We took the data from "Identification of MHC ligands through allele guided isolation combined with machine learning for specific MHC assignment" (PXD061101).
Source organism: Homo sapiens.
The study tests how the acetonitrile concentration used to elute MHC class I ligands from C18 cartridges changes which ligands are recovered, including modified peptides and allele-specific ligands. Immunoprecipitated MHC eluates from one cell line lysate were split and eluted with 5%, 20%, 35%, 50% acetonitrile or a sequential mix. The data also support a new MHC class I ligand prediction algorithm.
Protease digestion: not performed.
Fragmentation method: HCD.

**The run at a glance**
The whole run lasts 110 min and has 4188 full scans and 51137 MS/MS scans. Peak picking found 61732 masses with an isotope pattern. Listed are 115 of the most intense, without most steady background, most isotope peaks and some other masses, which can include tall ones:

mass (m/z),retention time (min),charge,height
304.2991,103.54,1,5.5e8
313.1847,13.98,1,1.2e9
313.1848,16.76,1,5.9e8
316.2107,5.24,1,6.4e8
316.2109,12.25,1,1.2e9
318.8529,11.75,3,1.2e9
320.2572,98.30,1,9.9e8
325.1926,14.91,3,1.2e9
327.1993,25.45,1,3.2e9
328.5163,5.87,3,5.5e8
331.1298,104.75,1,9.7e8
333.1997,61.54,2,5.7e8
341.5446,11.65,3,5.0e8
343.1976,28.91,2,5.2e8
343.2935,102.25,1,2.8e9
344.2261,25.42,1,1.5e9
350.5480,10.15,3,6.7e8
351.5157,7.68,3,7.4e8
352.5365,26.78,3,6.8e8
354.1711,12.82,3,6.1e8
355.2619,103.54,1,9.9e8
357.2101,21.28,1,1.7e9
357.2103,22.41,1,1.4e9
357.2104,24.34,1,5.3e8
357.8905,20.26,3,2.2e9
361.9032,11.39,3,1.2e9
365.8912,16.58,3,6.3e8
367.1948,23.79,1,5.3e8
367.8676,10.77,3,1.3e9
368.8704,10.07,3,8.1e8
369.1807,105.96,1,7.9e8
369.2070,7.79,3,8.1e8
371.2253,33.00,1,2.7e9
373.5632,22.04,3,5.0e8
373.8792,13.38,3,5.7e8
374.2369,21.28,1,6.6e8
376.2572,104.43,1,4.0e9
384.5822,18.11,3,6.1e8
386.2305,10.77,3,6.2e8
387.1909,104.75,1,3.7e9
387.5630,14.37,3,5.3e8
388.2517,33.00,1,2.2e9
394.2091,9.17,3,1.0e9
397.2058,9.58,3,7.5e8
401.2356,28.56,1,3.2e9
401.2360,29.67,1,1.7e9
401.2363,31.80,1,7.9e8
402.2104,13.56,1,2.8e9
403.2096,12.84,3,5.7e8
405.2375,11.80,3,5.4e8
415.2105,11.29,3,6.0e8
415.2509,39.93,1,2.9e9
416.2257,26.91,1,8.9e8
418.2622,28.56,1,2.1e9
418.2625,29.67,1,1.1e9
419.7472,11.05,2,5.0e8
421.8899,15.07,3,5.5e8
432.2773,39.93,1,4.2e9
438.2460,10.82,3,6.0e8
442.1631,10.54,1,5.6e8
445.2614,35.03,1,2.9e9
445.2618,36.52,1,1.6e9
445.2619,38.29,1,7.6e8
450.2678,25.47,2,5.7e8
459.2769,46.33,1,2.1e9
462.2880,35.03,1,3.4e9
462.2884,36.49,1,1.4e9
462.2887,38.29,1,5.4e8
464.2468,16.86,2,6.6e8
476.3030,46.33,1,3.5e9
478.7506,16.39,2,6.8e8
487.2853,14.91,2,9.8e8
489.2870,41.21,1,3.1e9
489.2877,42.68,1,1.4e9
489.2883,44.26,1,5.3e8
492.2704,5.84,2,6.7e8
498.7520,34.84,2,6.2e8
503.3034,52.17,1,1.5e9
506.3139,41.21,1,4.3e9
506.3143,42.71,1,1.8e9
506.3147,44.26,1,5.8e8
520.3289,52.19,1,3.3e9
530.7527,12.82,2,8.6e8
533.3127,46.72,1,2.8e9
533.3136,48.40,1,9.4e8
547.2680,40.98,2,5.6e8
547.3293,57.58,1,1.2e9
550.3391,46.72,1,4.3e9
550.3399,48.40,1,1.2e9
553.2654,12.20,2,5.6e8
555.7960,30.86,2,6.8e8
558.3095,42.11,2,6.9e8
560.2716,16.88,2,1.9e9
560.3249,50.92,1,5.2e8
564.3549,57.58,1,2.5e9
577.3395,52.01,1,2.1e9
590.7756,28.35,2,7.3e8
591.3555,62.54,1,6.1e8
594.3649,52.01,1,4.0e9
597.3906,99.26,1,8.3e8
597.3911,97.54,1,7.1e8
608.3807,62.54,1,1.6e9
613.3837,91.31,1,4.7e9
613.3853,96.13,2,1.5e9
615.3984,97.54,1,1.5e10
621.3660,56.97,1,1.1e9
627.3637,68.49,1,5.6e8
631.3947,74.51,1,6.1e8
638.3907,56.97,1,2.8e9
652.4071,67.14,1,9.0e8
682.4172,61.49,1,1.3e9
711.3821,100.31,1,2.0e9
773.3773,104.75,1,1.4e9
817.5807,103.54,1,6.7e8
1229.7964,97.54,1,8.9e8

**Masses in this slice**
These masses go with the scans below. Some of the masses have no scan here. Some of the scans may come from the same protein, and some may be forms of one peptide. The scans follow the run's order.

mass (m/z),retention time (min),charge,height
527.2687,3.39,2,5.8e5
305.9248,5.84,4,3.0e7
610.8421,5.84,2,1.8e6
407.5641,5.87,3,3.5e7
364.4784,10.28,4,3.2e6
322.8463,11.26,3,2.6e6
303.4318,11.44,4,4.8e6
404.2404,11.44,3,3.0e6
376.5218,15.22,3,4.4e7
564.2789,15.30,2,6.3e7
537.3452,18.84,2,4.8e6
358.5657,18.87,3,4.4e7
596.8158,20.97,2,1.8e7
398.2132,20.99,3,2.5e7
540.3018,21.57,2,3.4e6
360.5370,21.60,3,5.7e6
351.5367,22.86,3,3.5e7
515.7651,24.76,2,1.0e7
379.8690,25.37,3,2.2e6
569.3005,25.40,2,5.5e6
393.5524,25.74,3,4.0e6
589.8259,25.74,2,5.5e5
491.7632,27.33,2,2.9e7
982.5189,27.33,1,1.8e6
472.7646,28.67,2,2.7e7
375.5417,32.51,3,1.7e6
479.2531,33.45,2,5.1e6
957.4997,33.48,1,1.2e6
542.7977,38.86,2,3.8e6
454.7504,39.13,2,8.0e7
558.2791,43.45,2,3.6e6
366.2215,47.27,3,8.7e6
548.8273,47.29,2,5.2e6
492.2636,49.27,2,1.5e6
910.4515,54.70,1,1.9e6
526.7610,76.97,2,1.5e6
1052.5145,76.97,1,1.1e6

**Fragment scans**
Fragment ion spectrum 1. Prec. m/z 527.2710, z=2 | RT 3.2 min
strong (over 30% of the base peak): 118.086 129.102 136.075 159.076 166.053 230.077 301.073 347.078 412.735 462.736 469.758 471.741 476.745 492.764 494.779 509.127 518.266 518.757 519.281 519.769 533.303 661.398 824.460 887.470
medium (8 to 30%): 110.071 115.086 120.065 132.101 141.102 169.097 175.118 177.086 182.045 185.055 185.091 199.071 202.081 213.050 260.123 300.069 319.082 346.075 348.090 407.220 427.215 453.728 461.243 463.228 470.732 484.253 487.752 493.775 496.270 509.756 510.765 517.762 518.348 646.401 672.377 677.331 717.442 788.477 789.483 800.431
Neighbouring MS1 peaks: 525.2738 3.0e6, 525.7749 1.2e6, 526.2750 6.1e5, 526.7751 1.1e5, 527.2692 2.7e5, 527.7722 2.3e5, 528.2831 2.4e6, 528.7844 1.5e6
Marked peaks: y1 120.065, y2 177.086, y5 533.303, y6 661.398, y7 824.460, y7(2+) 412.735, y8(2+) 469.758, b2 230.077, b5 677.331, y2-H2O 159.076, y3-H2O 260.123, y8-NH3(2+) 461.243, b2-NH3 213.050, a2 202.081, prec-H2O(2+) 518.266, prec-NH3(2+) 518.757, imm Y 136.075
Interpretation: DNYKRVTGT
Probability correct: 99%
Could also be: none close

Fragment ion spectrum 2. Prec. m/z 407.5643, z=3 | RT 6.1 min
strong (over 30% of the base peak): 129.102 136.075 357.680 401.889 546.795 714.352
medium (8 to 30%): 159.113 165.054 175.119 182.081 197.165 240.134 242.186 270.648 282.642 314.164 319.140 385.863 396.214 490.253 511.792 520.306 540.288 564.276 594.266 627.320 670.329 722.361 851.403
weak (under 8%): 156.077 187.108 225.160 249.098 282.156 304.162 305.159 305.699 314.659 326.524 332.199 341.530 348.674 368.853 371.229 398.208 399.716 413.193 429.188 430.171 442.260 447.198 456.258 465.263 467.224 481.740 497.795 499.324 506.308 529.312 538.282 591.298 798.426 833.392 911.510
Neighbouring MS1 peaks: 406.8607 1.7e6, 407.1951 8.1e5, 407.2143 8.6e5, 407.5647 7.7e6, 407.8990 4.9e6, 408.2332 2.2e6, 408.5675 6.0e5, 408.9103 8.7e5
Marked peaks: y1 182.081, y2 319.140, y3 447.198, y4 594.266, y5 722.361, y6 851.403, y7(2+) 490.253, y8(2+) 546.795, b2 242.186, b4 499.324, b8(2+) 520.306, y3-H2O 429.188, y3-NH3 430.171, y6-H2O 833.392, y7-NH3(2+) 481.740, y8-NH3(2+) 538.282, b2-NH3 225.160, b5-NH3(2+) 305.699, b8-NH3(2+) 511.792, prec-NH3(3+) 401.889, int. LKE 371.229, int. FQH 413.193, imm Y 136.075
Interpretation: KLKEKFQHY
Probability correct: 99%
Could also be: none close

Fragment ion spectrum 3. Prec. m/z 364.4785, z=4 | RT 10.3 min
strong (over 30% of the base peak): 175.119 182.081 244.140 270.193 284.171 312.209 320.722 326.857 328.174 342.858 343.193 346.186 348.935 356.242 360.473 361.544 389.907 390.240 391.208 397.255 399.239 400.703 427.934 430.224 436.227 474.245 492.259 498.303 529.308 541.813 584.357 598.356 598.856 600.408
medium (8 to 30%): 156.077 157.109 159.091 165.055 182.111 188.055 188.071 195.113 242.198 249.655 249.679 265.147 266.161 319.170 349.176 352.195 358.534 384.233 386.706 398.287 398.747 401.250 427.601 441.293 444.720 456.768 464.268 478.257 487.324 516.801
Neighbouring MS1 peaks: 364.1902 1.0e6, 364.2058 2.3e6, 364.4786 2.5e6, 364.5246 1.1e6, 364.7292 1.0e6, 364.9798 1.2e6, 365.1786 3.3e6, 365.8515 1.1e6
Marked peaks: y4 487.324, y7(2+) 401.250, y10(2+) 529.308, b2 270.193, b3 398.287, b10(2+) 541.813, b10(3+) 361.544, b11(2+) 598.356, b11(3+) 399.239, y8-NH3(2+) 456.768, y11-H2O(2+) 584.357, a2 242.198, int. GRN 328.174, int. RNL 384.233, b11(2+) isotope 598.856
Interpretation: RLKGAQTGRNLLK
Probability correct: 95%
Could also be: none close

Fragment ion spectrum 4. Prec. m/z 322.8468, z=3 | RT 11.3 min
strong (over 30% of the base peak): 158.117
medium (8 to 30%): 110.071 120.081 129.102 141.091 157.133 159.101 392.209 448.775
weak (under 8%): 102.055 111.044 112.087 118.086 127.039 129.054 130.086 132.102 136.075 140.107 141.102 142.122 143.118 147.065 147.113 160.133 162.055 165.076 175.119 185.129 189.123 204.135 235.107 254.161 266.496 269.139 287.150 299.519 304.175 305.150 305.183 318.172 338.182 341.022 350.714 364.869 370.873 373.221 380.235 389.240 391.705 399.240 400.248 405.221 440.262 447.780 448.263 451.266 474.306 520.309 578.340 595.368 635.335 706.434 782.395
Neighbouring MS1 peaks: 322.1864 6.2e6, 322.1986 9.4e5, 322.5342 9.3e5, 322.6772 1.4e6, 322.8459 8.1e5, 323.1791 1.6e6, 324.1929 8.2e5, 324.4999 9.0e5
Marked peaks: y1 147.113, y2 204.135, y3 305.183, y5 520.309, y6 635.335, y6(2+) 318.172, y7(2+) 391.705, b2 185.129, y1-H2O 129.102, y1-NH3 130.086, a2 157.133, imm F 120.081
Interpretation: AIFDKSTGK
Probability correct: 99%
Could also be: none close

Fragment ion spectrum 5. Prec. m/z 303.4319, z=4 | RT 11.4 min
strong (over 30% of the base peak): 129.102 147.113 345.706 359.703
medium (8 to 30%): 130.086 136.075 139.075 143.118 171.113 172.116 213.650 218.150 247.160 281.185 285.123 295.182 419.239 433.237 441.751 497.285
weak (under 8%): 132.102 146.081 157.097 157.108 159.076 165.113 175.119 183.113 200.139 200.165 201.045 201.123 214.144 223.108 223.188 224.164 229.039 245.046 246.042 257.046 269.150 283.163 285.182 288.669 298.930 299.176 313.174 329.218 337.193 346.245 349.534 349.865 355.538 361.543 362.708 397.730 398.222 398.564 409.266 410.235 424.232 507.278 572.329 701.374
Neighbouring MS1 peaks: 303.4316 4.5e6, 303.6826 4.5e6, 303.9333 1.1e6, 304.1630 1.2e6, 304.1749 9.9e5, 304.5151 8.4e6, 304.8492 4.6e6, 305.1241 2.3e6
Marked peaks: y1 147.113, y2 218.150, y3 346.245, y4(2+) 247.160, b3(2+) 213.650, b4(2+) 295.182, b5(2+) 359.703, b6(2+) 433.237, b7(2+) 497.285, b8(3+) 355.538, y1-H2O 129.102, y1-NH3 130.086, y2-H2O 200.139, y2-NH3 201.123, y3-NH3 329.218, y3-NH3(2+) 165.113, b3-NH3 409.266, b4-NH3 572.329, b5-NH3 701.374, b6-H2O(2+) 424.232, prec-H2O(4+) 298.930, prec-NH3(4+) 299.176, imm Y 136.075
Interpretation: RIRYEFKAK
Probability correct: 99%
Could also be: none close

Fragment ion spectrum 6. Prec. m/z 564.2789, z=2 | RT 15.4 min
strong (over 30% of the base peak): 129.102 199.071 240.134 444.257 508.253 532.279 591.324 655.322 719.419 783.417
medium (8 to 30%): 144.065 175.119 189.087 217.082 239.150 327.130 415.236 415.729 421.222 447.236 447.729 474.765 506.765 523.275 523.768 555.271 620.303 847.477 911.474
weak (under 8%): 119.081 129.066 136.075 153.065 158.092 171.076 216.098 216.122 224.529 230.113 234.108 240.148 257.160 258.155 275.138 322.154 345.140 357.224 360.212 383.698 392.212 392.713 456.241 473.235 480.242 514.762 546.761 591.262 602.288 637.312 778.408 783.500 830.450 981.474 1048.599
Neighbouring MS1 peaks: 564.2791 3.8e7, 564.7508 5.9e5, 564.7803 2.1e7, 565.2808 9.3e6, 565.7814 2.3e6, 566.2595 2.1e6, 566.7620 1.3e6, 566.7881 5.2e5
Marked peaks: y1 175.119, y2 322.154, y3 421.222, y4 508.253, y5 655.322, y6 783.417, y6(2+) 392.212, y7 911.474, y7(2+) 456.241, y8(2+) 506.765, b2 217.082, b3 345.140, b4 473.235, b5 620.303, y1-NH3 158.092, y2-CH4SO 258.155, y3-CH4SO 357.224, y4-CH4SO 444.257, y5-CH4SO 591.324, y5-H2O 637.312, y6-CH4SO 719.419, y6-CH4SO(2+) 360.212, y6-NH3(2+) 383.698, y7-CH4SO 847.477, y7-H2O(2+) 447.236, y7-NH3(2+) 447.729, y8-CH4SO(2+) 474.765, b2-H2O 199.071, b3-H2O 327.130, b5-H2O 602.288, a2 189.087, prec-CH4SO(2+) 532.279, prec-H2O(2+) 555.271, int. TQ 230.113, int. QK 257.160
Interpretation: DTQKFSVM(+15.99)R
Probability correct: 99%
Could also be: none close

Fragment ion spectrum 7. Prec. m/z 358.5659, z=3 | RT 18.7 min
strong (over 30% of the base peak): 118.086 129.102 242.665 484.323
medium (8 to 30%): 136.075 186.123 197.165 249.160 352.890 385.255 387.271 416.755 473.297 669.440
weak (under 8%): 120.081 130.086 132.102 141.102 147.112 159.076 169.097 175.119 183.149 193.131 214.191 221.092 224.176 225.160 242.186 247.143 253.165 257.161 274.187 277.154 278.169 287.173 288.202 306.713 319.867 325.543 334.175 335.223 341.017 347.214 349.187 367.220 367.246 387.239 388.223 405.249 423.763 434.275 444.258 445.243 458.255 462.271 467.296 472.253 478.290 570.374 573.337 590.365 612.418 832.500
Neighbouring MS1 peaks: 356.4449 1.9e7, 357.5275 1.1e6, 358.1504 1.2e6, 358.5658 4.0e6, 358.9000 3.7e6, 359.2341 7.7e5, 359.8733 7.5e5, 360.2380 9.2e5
Marked peaks: y1 118.086, y2 274.187, y3 387.271, y4 484.323, y4(2+) 242.665, y5 612.418, y5(2+) 306.713, y6 669.440, y6(2+) 335.223, y7 832.500, y7(2+) 416.755, y8(2+) 473.297, b2 242.186, b3 405.249, b4 462.271, b5 590.365, y2-NH3 257.161, y4-NH3 467.296, b2-H2O 224.176, b2-NH3 225.160, b3-H2O 387.239, b3-NH3 388.223, b4-H2O 444.258, b4-NH3 445.243, b5-NH3 573.337, b5-NH3(2+) 287.173, a2 214.191, a4 434.275, prec-NH3(3+) 352.890, int. GK 186.123, int. YG 221.092, int. LY-CO 249.160, int. LY 277.154, int. LYG 334.175, int. YGK 349.187, int. PIR 367.246, imm Y 136.075
Interpretation: KLYGKPIRV
Probability correct: 99%
Could also be: none close

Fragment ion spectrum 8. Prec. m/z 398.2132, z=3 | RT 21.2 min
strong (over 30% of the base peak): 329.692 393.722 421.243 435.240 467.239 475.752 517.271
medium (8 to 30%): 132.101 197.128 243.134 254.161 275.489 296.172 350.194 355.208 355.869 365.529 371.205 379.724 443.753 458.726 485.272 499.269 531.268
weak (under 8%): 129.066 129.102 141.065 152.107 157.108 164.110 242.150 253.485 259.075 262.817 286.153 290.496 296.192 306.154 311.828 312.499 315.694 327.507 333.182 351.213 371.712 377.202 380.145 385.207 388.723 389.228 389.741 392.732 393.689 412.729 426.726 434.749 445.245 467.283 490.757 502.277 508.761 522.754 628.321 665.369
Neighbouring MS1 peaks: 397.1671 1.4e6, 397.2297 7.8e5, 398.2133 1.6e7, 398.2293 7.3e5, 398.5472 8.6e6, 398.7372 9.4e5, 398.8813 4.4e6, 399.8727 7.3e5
Marked peaks: y1 132.101, b2 254.161, b3 355.208, b4 502.277, b5(2+) 329.692, b6(2+) 393.722, b7(2+) 467.239, b8(2+) 531.268, y2-H2O 242.150, y2-NH3 243.134, b6-NH3(2+) 385.207, b7-NH3(2+) 458.726, b8-NH3(2+) 522.754
Interpretation: RPTFRQM(+15.99)QL
Probability correct: 99%
Could also be: none close

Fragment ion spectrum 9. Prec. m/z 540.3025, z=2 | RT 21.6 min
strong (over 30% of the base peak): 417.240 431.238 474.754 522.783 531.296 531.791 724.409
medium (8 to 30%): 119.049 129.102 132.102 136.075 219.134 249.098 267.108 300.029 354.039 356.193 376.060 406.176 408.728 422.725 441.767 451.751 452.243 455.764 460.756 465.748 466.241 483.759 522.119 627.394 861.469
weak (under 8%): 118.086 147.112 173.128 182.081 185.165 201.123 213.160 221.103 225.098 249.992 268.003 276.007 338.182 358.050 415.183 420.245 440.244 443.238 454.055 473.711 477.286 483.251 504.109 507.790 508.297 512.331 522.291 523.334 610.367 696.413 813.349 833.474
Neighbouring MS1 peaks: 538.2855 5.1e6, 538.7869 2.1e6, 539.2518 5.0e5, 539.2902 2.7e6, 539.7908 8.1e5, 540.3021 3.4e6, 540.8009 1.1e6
Marked peaks: y1 132.102, y2 219.134, y3 356.193, b5 523.334, b6 610.367, b7 724.409, b8 861.469, b8(2+) 431.238, b9(2+) 474.754, y2-H2O 201.123, y3-H2O 338.182, b8-NH3(2+) 422.725, b9-H2O(2+) 465.748, b9-NH3(2+) 466.241, a7 696.413, a8 833.474, prec-H2O(2+) 531.296, prec-NH3(2+) 531.791, int. LV-CO 185.165, int. LV 213.160, int. HS 225.098
Interpretation: GPRLVSNHSL
Probability correct: 98%
Could also be: none close

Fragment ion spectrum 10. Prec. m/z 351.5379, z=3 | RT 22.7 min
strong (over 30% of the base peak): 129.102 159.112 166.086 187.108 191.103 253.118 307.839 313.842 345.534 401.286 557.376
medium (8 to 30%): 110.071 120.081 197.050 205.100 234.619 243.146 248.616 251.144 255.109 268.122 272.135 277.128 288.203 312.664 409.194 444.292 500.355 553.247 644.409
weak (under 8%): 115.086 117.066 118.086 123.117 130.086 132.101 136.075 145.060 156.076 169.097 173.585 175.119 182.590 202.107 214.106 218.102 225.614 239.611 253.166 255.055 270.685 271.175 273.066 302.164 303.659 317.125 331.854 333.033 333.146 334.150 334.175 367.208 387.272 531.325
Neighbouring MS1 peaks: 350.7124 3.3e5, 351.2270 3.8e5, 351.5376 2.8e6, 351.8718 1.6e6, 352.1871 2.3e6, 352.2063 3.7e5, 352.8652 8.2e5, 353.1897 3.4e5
Marked peaks: y1 132.101, y2 288.203, y3 401.286, y4 500.355, y5 557.376, y6 644.409, b2 272.135, b3 409.194, b3(2+) 205.100, b4(2+) 248.616, b5 553.247, b5(2+) 277.128, y2-NH3 271.175, b2-NH3 255.109, b4-H2O(2+) 239.611, b5-H2O(2+) 268.122, prec-H2O(3+) 345.534, imm H 110.071
Interpretation: DRHSGVLRL
Probability correct: 99%
Could also be: none close

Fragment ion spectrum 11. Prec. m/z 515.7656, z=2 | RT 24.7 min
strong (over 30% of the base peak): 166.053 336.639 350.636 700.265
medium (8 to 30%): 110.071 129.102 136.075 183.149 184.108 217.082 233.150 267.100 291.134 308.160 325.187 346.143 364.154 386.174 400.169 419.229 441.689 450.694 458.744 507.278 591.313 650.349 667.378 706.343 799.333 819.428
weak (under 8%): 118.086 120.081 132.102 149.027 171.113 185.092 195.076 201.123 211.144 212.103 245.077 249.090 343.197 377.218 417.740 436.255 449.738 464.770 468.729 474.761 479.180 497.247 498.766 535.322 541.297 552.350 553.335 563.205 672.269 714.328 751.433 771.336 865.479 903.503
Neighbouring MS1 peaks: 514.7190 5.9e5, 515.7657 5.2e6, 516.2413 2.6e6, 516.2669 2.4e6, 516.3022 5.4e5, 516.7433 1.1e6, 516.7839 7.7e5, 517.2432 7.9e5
Marked peaks: y1 166.053, y2 267.100, y3 364.154, y4 479.180, y6 706.343, y7 819.428, y8(2+) 458.744, b2 212.103, b3 325.187, b5 552.350, b6 667.378, b8 865.479, y2-H2O 249.090, y3-H2O 346.143, y8-H2O(2+) 449.738, b2-NH3 195.076, b3-NH3 308.160, b4-NH3 436.255, b5-NH3 535.322, b6-NH3 650.349, a2 184.108, int. PI-CO 183.149, int. PI 211.144, int. KVD 343.197, int. PIKVD 553.335
Interpretation: NPIKVDPTM(+15.99)
Probability correct: 99%
Could also be: none close

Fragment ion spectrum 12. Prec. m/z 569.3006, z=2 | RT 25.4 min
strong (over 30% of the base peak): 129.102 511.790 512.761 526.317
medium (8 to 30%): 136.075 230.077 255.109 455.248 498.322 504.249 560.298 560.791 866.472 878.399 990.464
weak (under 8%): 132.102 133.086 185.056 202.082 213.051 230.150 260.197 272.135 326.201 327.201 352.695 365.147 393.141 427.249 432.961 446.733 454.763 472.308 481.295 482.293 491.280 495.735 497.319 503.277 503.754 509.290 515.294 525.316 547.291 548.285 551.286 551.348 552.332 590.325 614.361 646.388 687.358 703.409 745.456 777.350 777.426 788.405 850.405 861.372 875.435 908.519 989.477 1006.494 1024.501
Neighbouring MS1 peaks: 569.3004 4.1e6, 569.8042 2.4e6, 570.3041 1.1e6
Marked peaks: y1 132.102, y2 260.197, y5 646.388, y6 745.456, y7 908.519, y7(2+) 454.763, y8(2+) 511.790, b2 230.077, b3 393.141, b6 777.350, b7 878.399, b8 1006.494, b8(2+) 503.754, b2-NH3 213.051, b7-NH3 861.372, b8-NH3 989.477, a2 202.082, a3 365.147, a7 850.405, prec-H2O(2+) 560.298, prec-NH3(2+) 560.791, int. RETK 515.294, int. YVRE 548.285, imm Y 136.075
Interpretation: DNYVRETKL
Probability correct: 99%
Could also be: none close

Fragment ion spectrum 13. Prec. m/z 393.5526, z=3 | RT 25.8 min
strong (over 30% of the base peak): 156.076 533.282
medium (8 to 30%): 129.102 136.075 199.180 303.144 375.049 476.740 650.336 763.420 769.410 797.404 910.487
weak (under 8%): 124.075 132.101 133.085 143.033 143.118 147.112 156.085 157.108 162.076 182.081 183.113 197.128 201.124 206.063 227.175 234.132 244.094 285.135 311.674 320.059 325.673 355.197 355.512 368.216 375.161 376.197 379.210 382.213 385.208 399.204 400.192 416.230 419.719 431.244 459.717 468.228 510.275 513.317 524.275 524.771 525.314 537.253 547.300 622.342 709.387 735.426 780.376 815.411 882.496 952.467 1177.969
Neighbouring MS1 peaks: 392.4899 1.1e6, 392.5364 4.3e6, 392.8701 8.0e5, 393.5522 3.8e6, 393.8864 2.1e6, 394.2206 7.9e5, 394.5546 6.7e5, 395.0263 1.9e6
Marked peaks: y1 156.076, y2 303.144, y3 416.230, y5 709.387, y5(2+) 355.197, y6(2+) 419.719, y7 952.467, y7(2+) 476.740, y8(2+) 533.282, b2 227.175, b6 763.420, b6(2+) 382.213, y2-H2O 285.135, y7-NH3(2+) 468.228, y8-H2O(2+) 524.275, y8-NH3(2+) 524.771, a2 199.180, a6 735.426, int. NE 244.094, int. NER 400.192, int. NERH 537.253
Interpretation: IINERHLFH
Probability correct: 99%
Could also be: none close

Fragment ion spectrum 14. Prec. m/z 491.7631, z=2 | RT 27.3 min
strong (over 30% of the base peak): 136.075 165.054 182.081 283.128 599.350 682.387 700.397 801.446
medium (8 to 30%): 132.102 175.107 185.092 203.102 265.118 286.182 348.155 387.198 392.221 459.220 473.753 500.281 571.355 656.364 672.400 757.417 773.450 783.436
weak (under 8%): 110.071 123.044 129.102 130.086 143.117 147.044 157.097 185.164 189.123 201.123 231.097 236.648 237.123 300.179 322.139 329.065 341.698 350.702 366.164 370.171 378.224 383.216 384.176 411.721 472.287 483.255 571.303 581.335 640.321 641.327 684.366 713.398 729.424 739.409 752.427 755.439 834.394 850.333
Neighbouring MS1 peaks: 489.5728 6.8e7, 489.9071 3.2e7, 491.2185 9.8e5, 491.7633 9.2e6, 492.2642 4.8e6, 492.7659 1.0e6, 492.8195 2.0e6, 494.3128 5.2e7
Marked peaks: y1 182.081, y2 283.128, y3 384.176, y6 752.427, b2 231.097, b3 387.198, b4 500.281, b5 599.350, b5(2+) 300.179, b6 700.397, b6(2+) 350.702, b7 801.446, y2-H2O 265.118, y3-H2O 366.164, b3-NH3 370.171, b5-H2O 581.335, b6-H2O 682.387, b6-H2O(2+) 341.698, b7-H2O 783.436, b7-H2O(2+) 392.221, a2 203.102, a4 472.287, a5 571.355, a6 672.400, a7 773.450, prec-NH3(2+) 483.255, int. VT 201.123, imm Y 136.075
Interpretation: TERIVTTY
Probability correct: 99%
Could also be: none close

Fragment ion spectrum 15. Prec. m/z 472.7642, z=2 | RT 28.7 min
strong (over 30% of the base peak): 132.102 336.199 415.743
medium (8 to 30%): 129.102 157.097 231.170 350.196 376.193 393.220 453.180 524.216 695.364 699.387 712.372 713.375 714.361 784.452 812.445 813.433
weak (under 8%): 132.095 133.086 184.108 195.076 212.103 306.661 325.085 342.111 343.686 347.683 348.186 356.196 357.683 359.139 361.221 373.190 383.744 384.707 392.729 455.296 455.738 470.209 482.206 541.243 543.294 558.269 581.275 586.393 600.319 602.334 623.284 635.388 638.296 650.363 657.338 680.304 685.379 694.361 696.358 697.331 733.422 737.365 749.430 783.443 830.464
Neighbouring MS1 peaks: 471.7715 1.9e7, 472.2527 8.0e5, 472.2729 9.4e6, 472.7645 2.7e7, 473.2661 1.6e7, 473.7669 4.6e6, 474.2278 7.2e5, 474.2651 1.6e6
Marked peaks: y1 132.102, y2 231.170, y6 586.393, y7 733.422, y8(2+) 415.743, b2 212.103, b3 359.139, b5 558.269, b6 657.338, b7 714.361, b7(2+) 357.683, b8 813.433, y8-CH4SO(2+) 383.744, b2-NH3 195.076, b3-NH3 342.111, b4-NH3 470.209, b5-NH3 541.243, b7-CH4SO 650.363, b7-H2O 696.358, b7-NH3 697.331, b8-CH4SO 749.430, a2 184.108, int. VG-CO 129.102, int. VG 157.097, int. PM(+15.99)K 373.190, int. PM(+15.99)KAV 543.294, int. PM(+15.99)KAVG 600.319
Interpretation: NPM(+15.99)KAVGVL
Probability correct: 99%
Could also be: none close

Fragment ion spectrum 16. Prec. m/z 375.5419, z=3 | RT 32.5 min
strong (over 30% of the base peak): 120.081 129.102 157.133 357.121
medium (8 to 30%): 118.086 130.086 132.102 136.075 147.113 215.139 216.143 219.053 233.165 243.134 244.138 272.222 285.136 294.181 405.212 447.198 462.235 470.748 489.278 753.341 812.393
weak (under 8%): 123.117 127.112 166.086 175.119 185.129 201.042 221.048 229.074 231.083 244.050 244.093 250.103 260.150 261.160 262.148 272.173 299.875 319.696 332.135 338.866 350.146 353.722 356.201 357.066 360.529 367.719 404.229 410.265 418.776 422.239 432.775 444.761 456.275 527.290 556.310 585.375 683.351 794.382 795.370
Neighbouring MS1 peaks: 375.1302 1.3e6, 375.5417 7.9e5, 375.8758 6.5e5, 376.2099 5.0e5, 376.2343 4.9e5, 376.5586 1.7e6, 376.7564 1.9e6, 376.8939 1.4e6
Marked peaks: y1 147.113, y2 294.181, y3 422.239, y5 683.351, y6 812.393, y7(2+) 470.748, y8(2+) 527.290, b2 185.129, b5 556.310, y1-H2O 129.102, y1-NH3 130.086, y3-H2O 404.229, y3-NH3 405.212, y6-H2O 794.382, y6-NH3 795.370, y7-NH3(2+) 462.235, a2 157.133, imm F 120.081
Interpretation: AIKENFQFK
Probability correct: 99%
Could also be: none close

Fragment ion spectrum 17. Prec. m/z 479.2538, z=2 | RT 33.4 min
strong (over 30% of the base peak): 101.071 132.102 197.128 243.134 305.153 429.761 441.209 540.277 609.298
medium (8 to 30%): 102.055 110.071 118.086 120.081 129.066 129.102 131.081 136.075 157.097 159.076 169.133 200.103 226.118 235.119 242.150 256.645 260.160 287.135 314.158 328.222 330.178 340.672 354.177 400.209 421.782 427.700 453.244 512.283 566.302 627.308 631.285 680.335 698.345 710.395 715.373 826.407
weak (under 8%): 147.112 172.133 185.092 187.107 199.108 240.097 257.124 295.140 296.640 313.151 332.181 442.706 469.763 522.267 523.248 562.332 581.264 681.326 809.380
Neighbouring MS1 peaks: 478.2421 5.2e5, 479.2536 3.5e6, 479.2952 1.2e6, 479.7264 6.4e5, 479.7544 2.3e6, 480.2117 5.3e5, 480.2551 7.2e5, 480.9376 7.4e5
Marked peaks: y1 132.102, y2 260.160, b2 185.092, b3 313.151, b4 441.209, b5 540.277, b6 627.308, b7 698.345, b8 826.407, y2-H2O 242.150, y2-NH3 243.134, b3-H2O 295.140, b5-H2O 522.267, b5-NH3 523.248, b6-H2O 609.298, b7-H2O 680.335, b8-NH3 809.380, a2 157.097, a5 512.283, int. SAQ 287.135, int. PQQ 354.177, int. PQQV 453.244, imm Q 101.071
Interpretation: SPQQVSAQL
Probability correct: 98%
Could also be: none close

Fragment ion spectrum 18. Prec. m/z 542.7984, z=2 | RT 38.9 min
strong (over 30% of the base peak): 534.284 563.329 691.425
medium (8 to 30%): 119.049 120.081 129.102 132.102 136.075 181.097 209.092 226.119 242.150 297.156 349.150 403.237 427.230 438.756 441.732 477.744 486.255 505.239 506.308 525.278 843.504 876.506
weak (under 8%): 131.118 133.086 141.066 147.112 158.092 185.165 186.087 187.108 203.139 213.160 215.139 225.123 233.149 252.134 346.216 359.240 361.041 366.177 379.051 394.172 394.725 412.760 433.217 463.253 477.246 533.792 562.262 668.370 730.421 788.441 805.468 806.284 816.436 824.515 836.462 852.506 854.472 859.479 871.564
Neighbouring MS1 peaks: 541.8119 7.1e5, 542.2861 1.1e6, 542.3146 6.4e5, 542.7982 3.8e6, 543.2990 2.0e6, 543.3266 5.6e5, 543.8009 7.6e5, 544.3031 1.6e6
Marked peaks: y1 132.102, y2 203.139, y3 359.240, y4 506.308, y5 563.329, y6 691.425, y6(2+) 346.216, y7 805.468, y7(2+) 403.237, y8 876.506, y8(2+) 438.756, b2 209.092, b4 394.172, b8(2+) 441.732, b9(2+) 477.246, y7-NH3 788.441, y7-NH3(2+) 394.725, y8-NH3 859.479, b5-NH3 505.239, b6-NH3 562.262, b8-NH3(2+) 433.217, a2 181.097, a3 252.134, a4 366.177, prec-H2O(2+) 533.792, prec-NH3(2+) 534.284, int. AN-CO 158.092, int. AN 186.087, imm F 120.081
Interpretation: (-17.03)-QPANKGFRAL
Probability correct: 99%
Could also be: none close

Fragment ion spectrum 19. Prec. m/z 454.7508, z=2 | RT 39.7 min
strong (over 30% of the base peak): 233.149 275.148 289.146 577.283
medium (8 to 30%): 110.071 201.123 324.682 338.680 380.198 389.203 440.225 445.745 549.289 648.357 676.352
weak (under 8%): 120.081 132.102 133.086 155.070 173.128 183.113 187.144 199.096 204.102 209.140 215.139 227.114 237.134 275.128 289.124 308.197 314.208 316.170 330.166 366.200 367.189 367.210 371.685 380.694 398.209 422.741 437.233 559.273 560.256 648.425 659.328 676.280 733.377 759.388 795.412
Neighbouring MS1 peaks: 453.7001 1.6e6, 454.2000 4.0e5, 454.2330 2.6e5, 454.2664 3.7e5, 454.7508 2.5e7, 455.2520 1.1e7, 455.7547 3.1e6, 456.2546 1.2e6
Marked peaks: none
Interpretation: unidentified

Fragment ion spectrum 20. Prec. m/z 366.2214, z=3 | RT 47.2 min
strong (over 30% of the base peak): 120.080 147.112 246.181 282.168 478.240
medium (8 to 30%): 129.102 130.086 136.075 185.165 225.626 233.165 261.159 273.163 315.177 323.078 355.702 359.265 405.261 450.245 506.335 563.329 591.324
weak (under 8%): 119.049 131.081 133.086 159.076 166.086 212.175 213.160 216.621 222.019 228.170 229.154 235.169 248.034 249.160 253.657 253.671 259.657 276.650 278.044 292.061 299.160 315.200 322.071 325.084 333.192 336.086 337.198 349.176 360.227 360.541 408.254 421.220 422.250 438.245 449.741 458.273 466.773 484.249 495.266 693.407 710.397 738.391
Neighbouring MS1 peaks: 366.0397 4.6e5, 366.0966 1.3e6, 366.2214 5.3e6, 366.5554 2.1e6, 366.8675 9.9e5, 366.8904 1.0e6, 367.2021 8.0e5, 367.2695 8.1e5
Marked peaks: y1 147.112, y2 246.181, y3 359.265, y4 506.335, y4(2+) 253.671, b2 159.076, b3 315.177, b4 478.240, b5 591.324, b6 738.391, y1-H2O 129.102, y1-NH3 130.086, y2-H2O 228.170, y2-NH3 229.154, b8-H2O(2+) 466.773, a2 131.081, a4 450.245, a5 563.329, a6 710.397, prec-NH3(3+) 360.541, int. IV-CO 185.165, int. IV 213.160, int. IF-CO 233.165, int. IF 261.159, int. FIV 360.227, int. TRY 421.220, imm F 120.080, imm Y 136.075
Interpretation: GTRYIFIVK
Probability correct: 99%
Could also be: none close

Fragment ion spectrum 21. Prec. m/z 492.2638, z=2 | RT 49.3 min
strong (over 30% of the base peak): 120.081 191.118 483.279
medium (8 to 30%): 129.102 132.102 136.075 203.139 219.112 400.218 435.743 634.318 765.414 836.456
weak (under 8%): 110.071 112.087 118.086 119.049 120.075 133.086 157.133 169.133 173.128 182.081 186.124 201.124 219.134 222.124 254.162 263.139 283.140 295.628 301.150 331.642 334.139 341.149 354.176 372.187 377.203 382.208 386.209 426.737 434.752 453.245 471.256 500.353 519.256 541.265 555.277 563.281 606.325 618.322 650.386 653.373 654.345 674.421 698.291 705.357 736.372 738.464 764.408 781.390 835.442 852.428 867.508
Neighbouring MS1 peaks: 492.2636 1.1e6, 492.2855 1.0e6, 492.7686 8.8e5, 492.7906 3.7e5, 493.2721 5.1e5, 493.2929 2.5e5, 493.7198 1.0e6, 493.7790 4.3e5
Marked peaks: y1 132.102, y2 203.139, y6 650.386, y7 765.414, y8 836.456, b2 219.112, b3 334.139, b5 519.256, b6 618.322, b7 781.390, b8 852.428, b6-NH3(2+) 301.150, a2 191.118, int. GK 186.124, int. VY 263.139, int. ADGK 372.187, int. DGKV 400.218, imm F 120.081, imm Y 136.075
Interpretation: FADGKVYAL
Probability correct: 99%
Could also be: none close

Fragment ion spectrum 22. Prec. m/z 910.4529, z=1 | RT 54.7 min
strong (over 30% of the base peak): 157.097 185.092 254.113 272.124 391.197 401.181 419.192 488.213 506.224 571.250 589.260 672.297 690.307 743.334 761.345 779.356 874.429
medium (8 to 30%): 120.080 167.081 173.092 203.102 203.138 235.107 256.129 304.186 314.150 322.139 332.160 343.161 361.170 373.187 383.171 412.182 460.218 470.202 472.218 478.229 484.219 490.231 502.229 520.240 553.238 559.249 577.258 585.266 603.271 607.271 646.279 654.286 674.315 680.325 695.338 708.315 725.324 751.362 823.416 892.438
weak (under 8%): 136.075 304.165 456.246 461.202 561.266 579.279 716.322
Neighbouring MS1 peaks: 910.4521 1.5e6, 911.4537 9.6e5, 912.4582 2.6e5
Marked peaks: y2 203.138, y3 304.186, y8 823.416, b2 185.092, b3 272.124, b4 419.192, b5 506.224, b6 607.271, b7 708.315, b8 779.356, b4-H2O 401.181, b5-H2O 488.213, b6-H2O 589.260, b7-H2O 690.307, b8-H2O 761.345, a2 157.097, a4 391.197, a5 478.229, a6 579.279, a7 680.325, a8 751.362, prec-H2O 892.438, int. TA 173.092, int. TT 203.102, int. SF 235.107, int. PSF-H2O 314.150, int. SFS 322.139, int. PSF 332.160, int. STTA 361.170, int. PSFST 520.240, imm F 120.080
Interpretation: SPSFSTTAL
Probability correct: 99%
Could also be: none close

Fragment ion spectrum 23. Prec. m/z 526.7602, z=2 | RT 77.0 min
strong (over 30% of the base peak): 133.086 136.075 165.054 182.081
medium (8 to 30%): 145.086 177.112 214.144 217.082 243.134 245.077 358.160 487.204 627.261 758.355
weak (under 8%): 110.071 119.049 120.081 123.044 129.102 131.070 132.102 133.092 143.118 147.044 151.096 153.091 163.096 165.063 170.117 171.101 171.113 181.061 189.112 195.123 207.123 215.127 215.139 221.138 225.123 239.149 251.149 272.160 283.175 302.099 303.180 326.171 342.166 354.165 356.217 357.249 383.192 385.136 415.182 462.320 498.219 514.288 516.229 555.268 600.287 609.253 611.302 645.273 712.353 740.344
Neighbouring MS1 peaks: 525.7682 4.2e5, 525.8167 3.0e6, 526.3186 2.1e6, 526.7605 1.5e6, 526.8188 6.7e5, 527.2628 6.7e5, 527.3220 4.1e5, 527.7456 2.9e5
Marked peaks: y1 182.081, b2 245.077, b3 358.160, b4 487.204, b5 600.287, b7 758.355, b7-H2O 740.344, a2 217.082, int. LTG 272.160, int. IEL 356.217, imm Y 136.075
Interpretation: DEIELTGIY
Probability correct: 99%
Could also be: none close

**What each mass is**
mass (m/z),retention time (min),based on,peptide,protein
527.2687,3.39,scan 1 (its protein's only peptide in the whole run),DNYKRVTGT,PANK1 (or a close relative) (rests on one peptide)
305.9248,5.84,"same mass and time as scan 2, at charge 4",KLKEKFQHY,DCAF13
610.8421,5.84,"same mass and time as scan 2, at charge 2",KLKEKFQHY,DCAF13
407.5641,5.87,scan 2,KLKEKFQHY,DCAF13
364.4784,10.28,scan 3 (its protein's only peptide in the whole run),RLKGAQTGRNLLK,ATP6V1D (rests on one peptide)
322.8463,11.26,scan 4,AIFDKSTGK,CYBC1
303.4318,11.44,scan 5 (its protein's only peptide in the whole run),RIRYEFKAK,NOS1AP (rests on one peptide)
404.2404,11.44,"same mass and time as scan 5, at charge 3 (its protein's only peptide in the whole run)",RIRYEFKAK,NOS1AP (rests on one peptide)
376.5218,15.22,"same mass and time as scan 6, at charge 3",DTQKFSVM(+15.99)R,MCM2
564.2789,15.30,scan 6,DTQKFSVM(+15.99)R,MCM2
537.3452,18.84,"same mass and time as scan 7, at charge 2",KLYGKPIRV,SF3B4
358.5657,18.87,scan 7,KLYGKPIRV,SF3B4
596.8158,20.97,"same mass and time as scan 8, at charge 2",RPTFRQM(+15.99)QL,FLNA (or a close relative)
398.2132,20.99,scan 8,RPTFRQM(+15.99)QL,FLNA (or a close relative)
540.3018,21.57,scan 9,GPRLVSNHSL,FLNA
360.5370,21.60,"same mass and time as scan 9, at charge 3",GPRLVSNHSL,FLNA
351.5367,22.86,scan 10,DRHSGVLRL,CDHR1
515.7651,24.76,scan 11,NPIKVDPTM(+15.99),PARP14
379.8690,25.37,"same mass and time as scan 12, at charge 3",DNYVRETKL,DCAF13
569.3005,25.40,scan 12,DNYVRETKL,DCAF13
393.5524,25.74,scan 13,IINERHLFH,TIPARP
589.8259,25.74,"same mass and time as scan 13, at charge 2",IINERHLFH,TIPARP
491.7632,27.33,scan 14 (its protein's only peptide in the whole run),TERIVTTY,DNM2 (rests on one peptide)
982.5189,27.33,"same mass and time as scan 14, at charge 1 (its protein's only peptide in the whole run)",TERIVTTY,DNM2 (rests on one peptide)
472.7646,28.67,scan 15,NPM(+15.99)KAVGVL,CDHR1
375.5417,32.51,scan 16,AIKENFQFK,PARP14
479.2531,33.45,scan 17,SPQQVSAQL,QRICH1
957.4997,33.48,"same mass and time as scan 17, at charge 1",SPQQVSAQL,QRICH1
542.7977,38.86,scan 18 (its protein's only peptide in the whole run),(-17.03)-QPANKGFRAL,DDX52 (rests on one peptide)
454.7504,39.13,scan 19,unknown,-
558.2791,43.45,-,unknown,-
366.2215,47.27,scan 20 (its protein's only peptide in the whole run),GTRYIFIVK,MID2 (rests on one peptide)
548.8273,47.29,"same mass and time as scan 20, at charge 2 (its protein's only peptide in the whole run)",GTRYIFIVK,MID2 (rests on one peptide)
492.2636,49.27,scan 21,FADGKVYAL,ZNF598
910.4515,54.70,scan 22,SPSFSTTAL,CDHR1
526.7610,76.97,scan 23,DEIELTGIY,MCM2
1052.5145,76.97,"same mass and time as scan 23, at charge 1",DEIELTGIY,MCM2

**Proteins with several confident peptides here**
- Scans 2 and 12: 2 peptides of DDB1- and CUL4-associated factor 13 (DCAF13, Q9NV06). These scans cover residues 11-19 and 376-384 of its 445 residues.
- Scans 6 and 23: 2 peptides of DNA replication licensing factor MCM2 (MCM2, P49736). These scans cover residues 410-418 and 804-812 of its 904 residues.
- Scans 8 and 9: 2 peptides of Filamin-A (FLNA, P21333). These scans cover residues 96-104 and 2518-2527 of its 2647 residues. 1 of the peptides could also come from a close relative.
- Scans 10, 15 and 22: 3 peptides of Cadherin-related family member 1 (CDHR1, Q96JP9). These scans cover residues 184-192, 663-671 and 697-705 of its 859 residues.
- Scans 11 and 16: 2 peptides of Protein mono-ADP-ribosyltransferase PARP14 (PARP14, Q460N5). These scans cover residues 401-409 and 940-948 of its 1801 residues.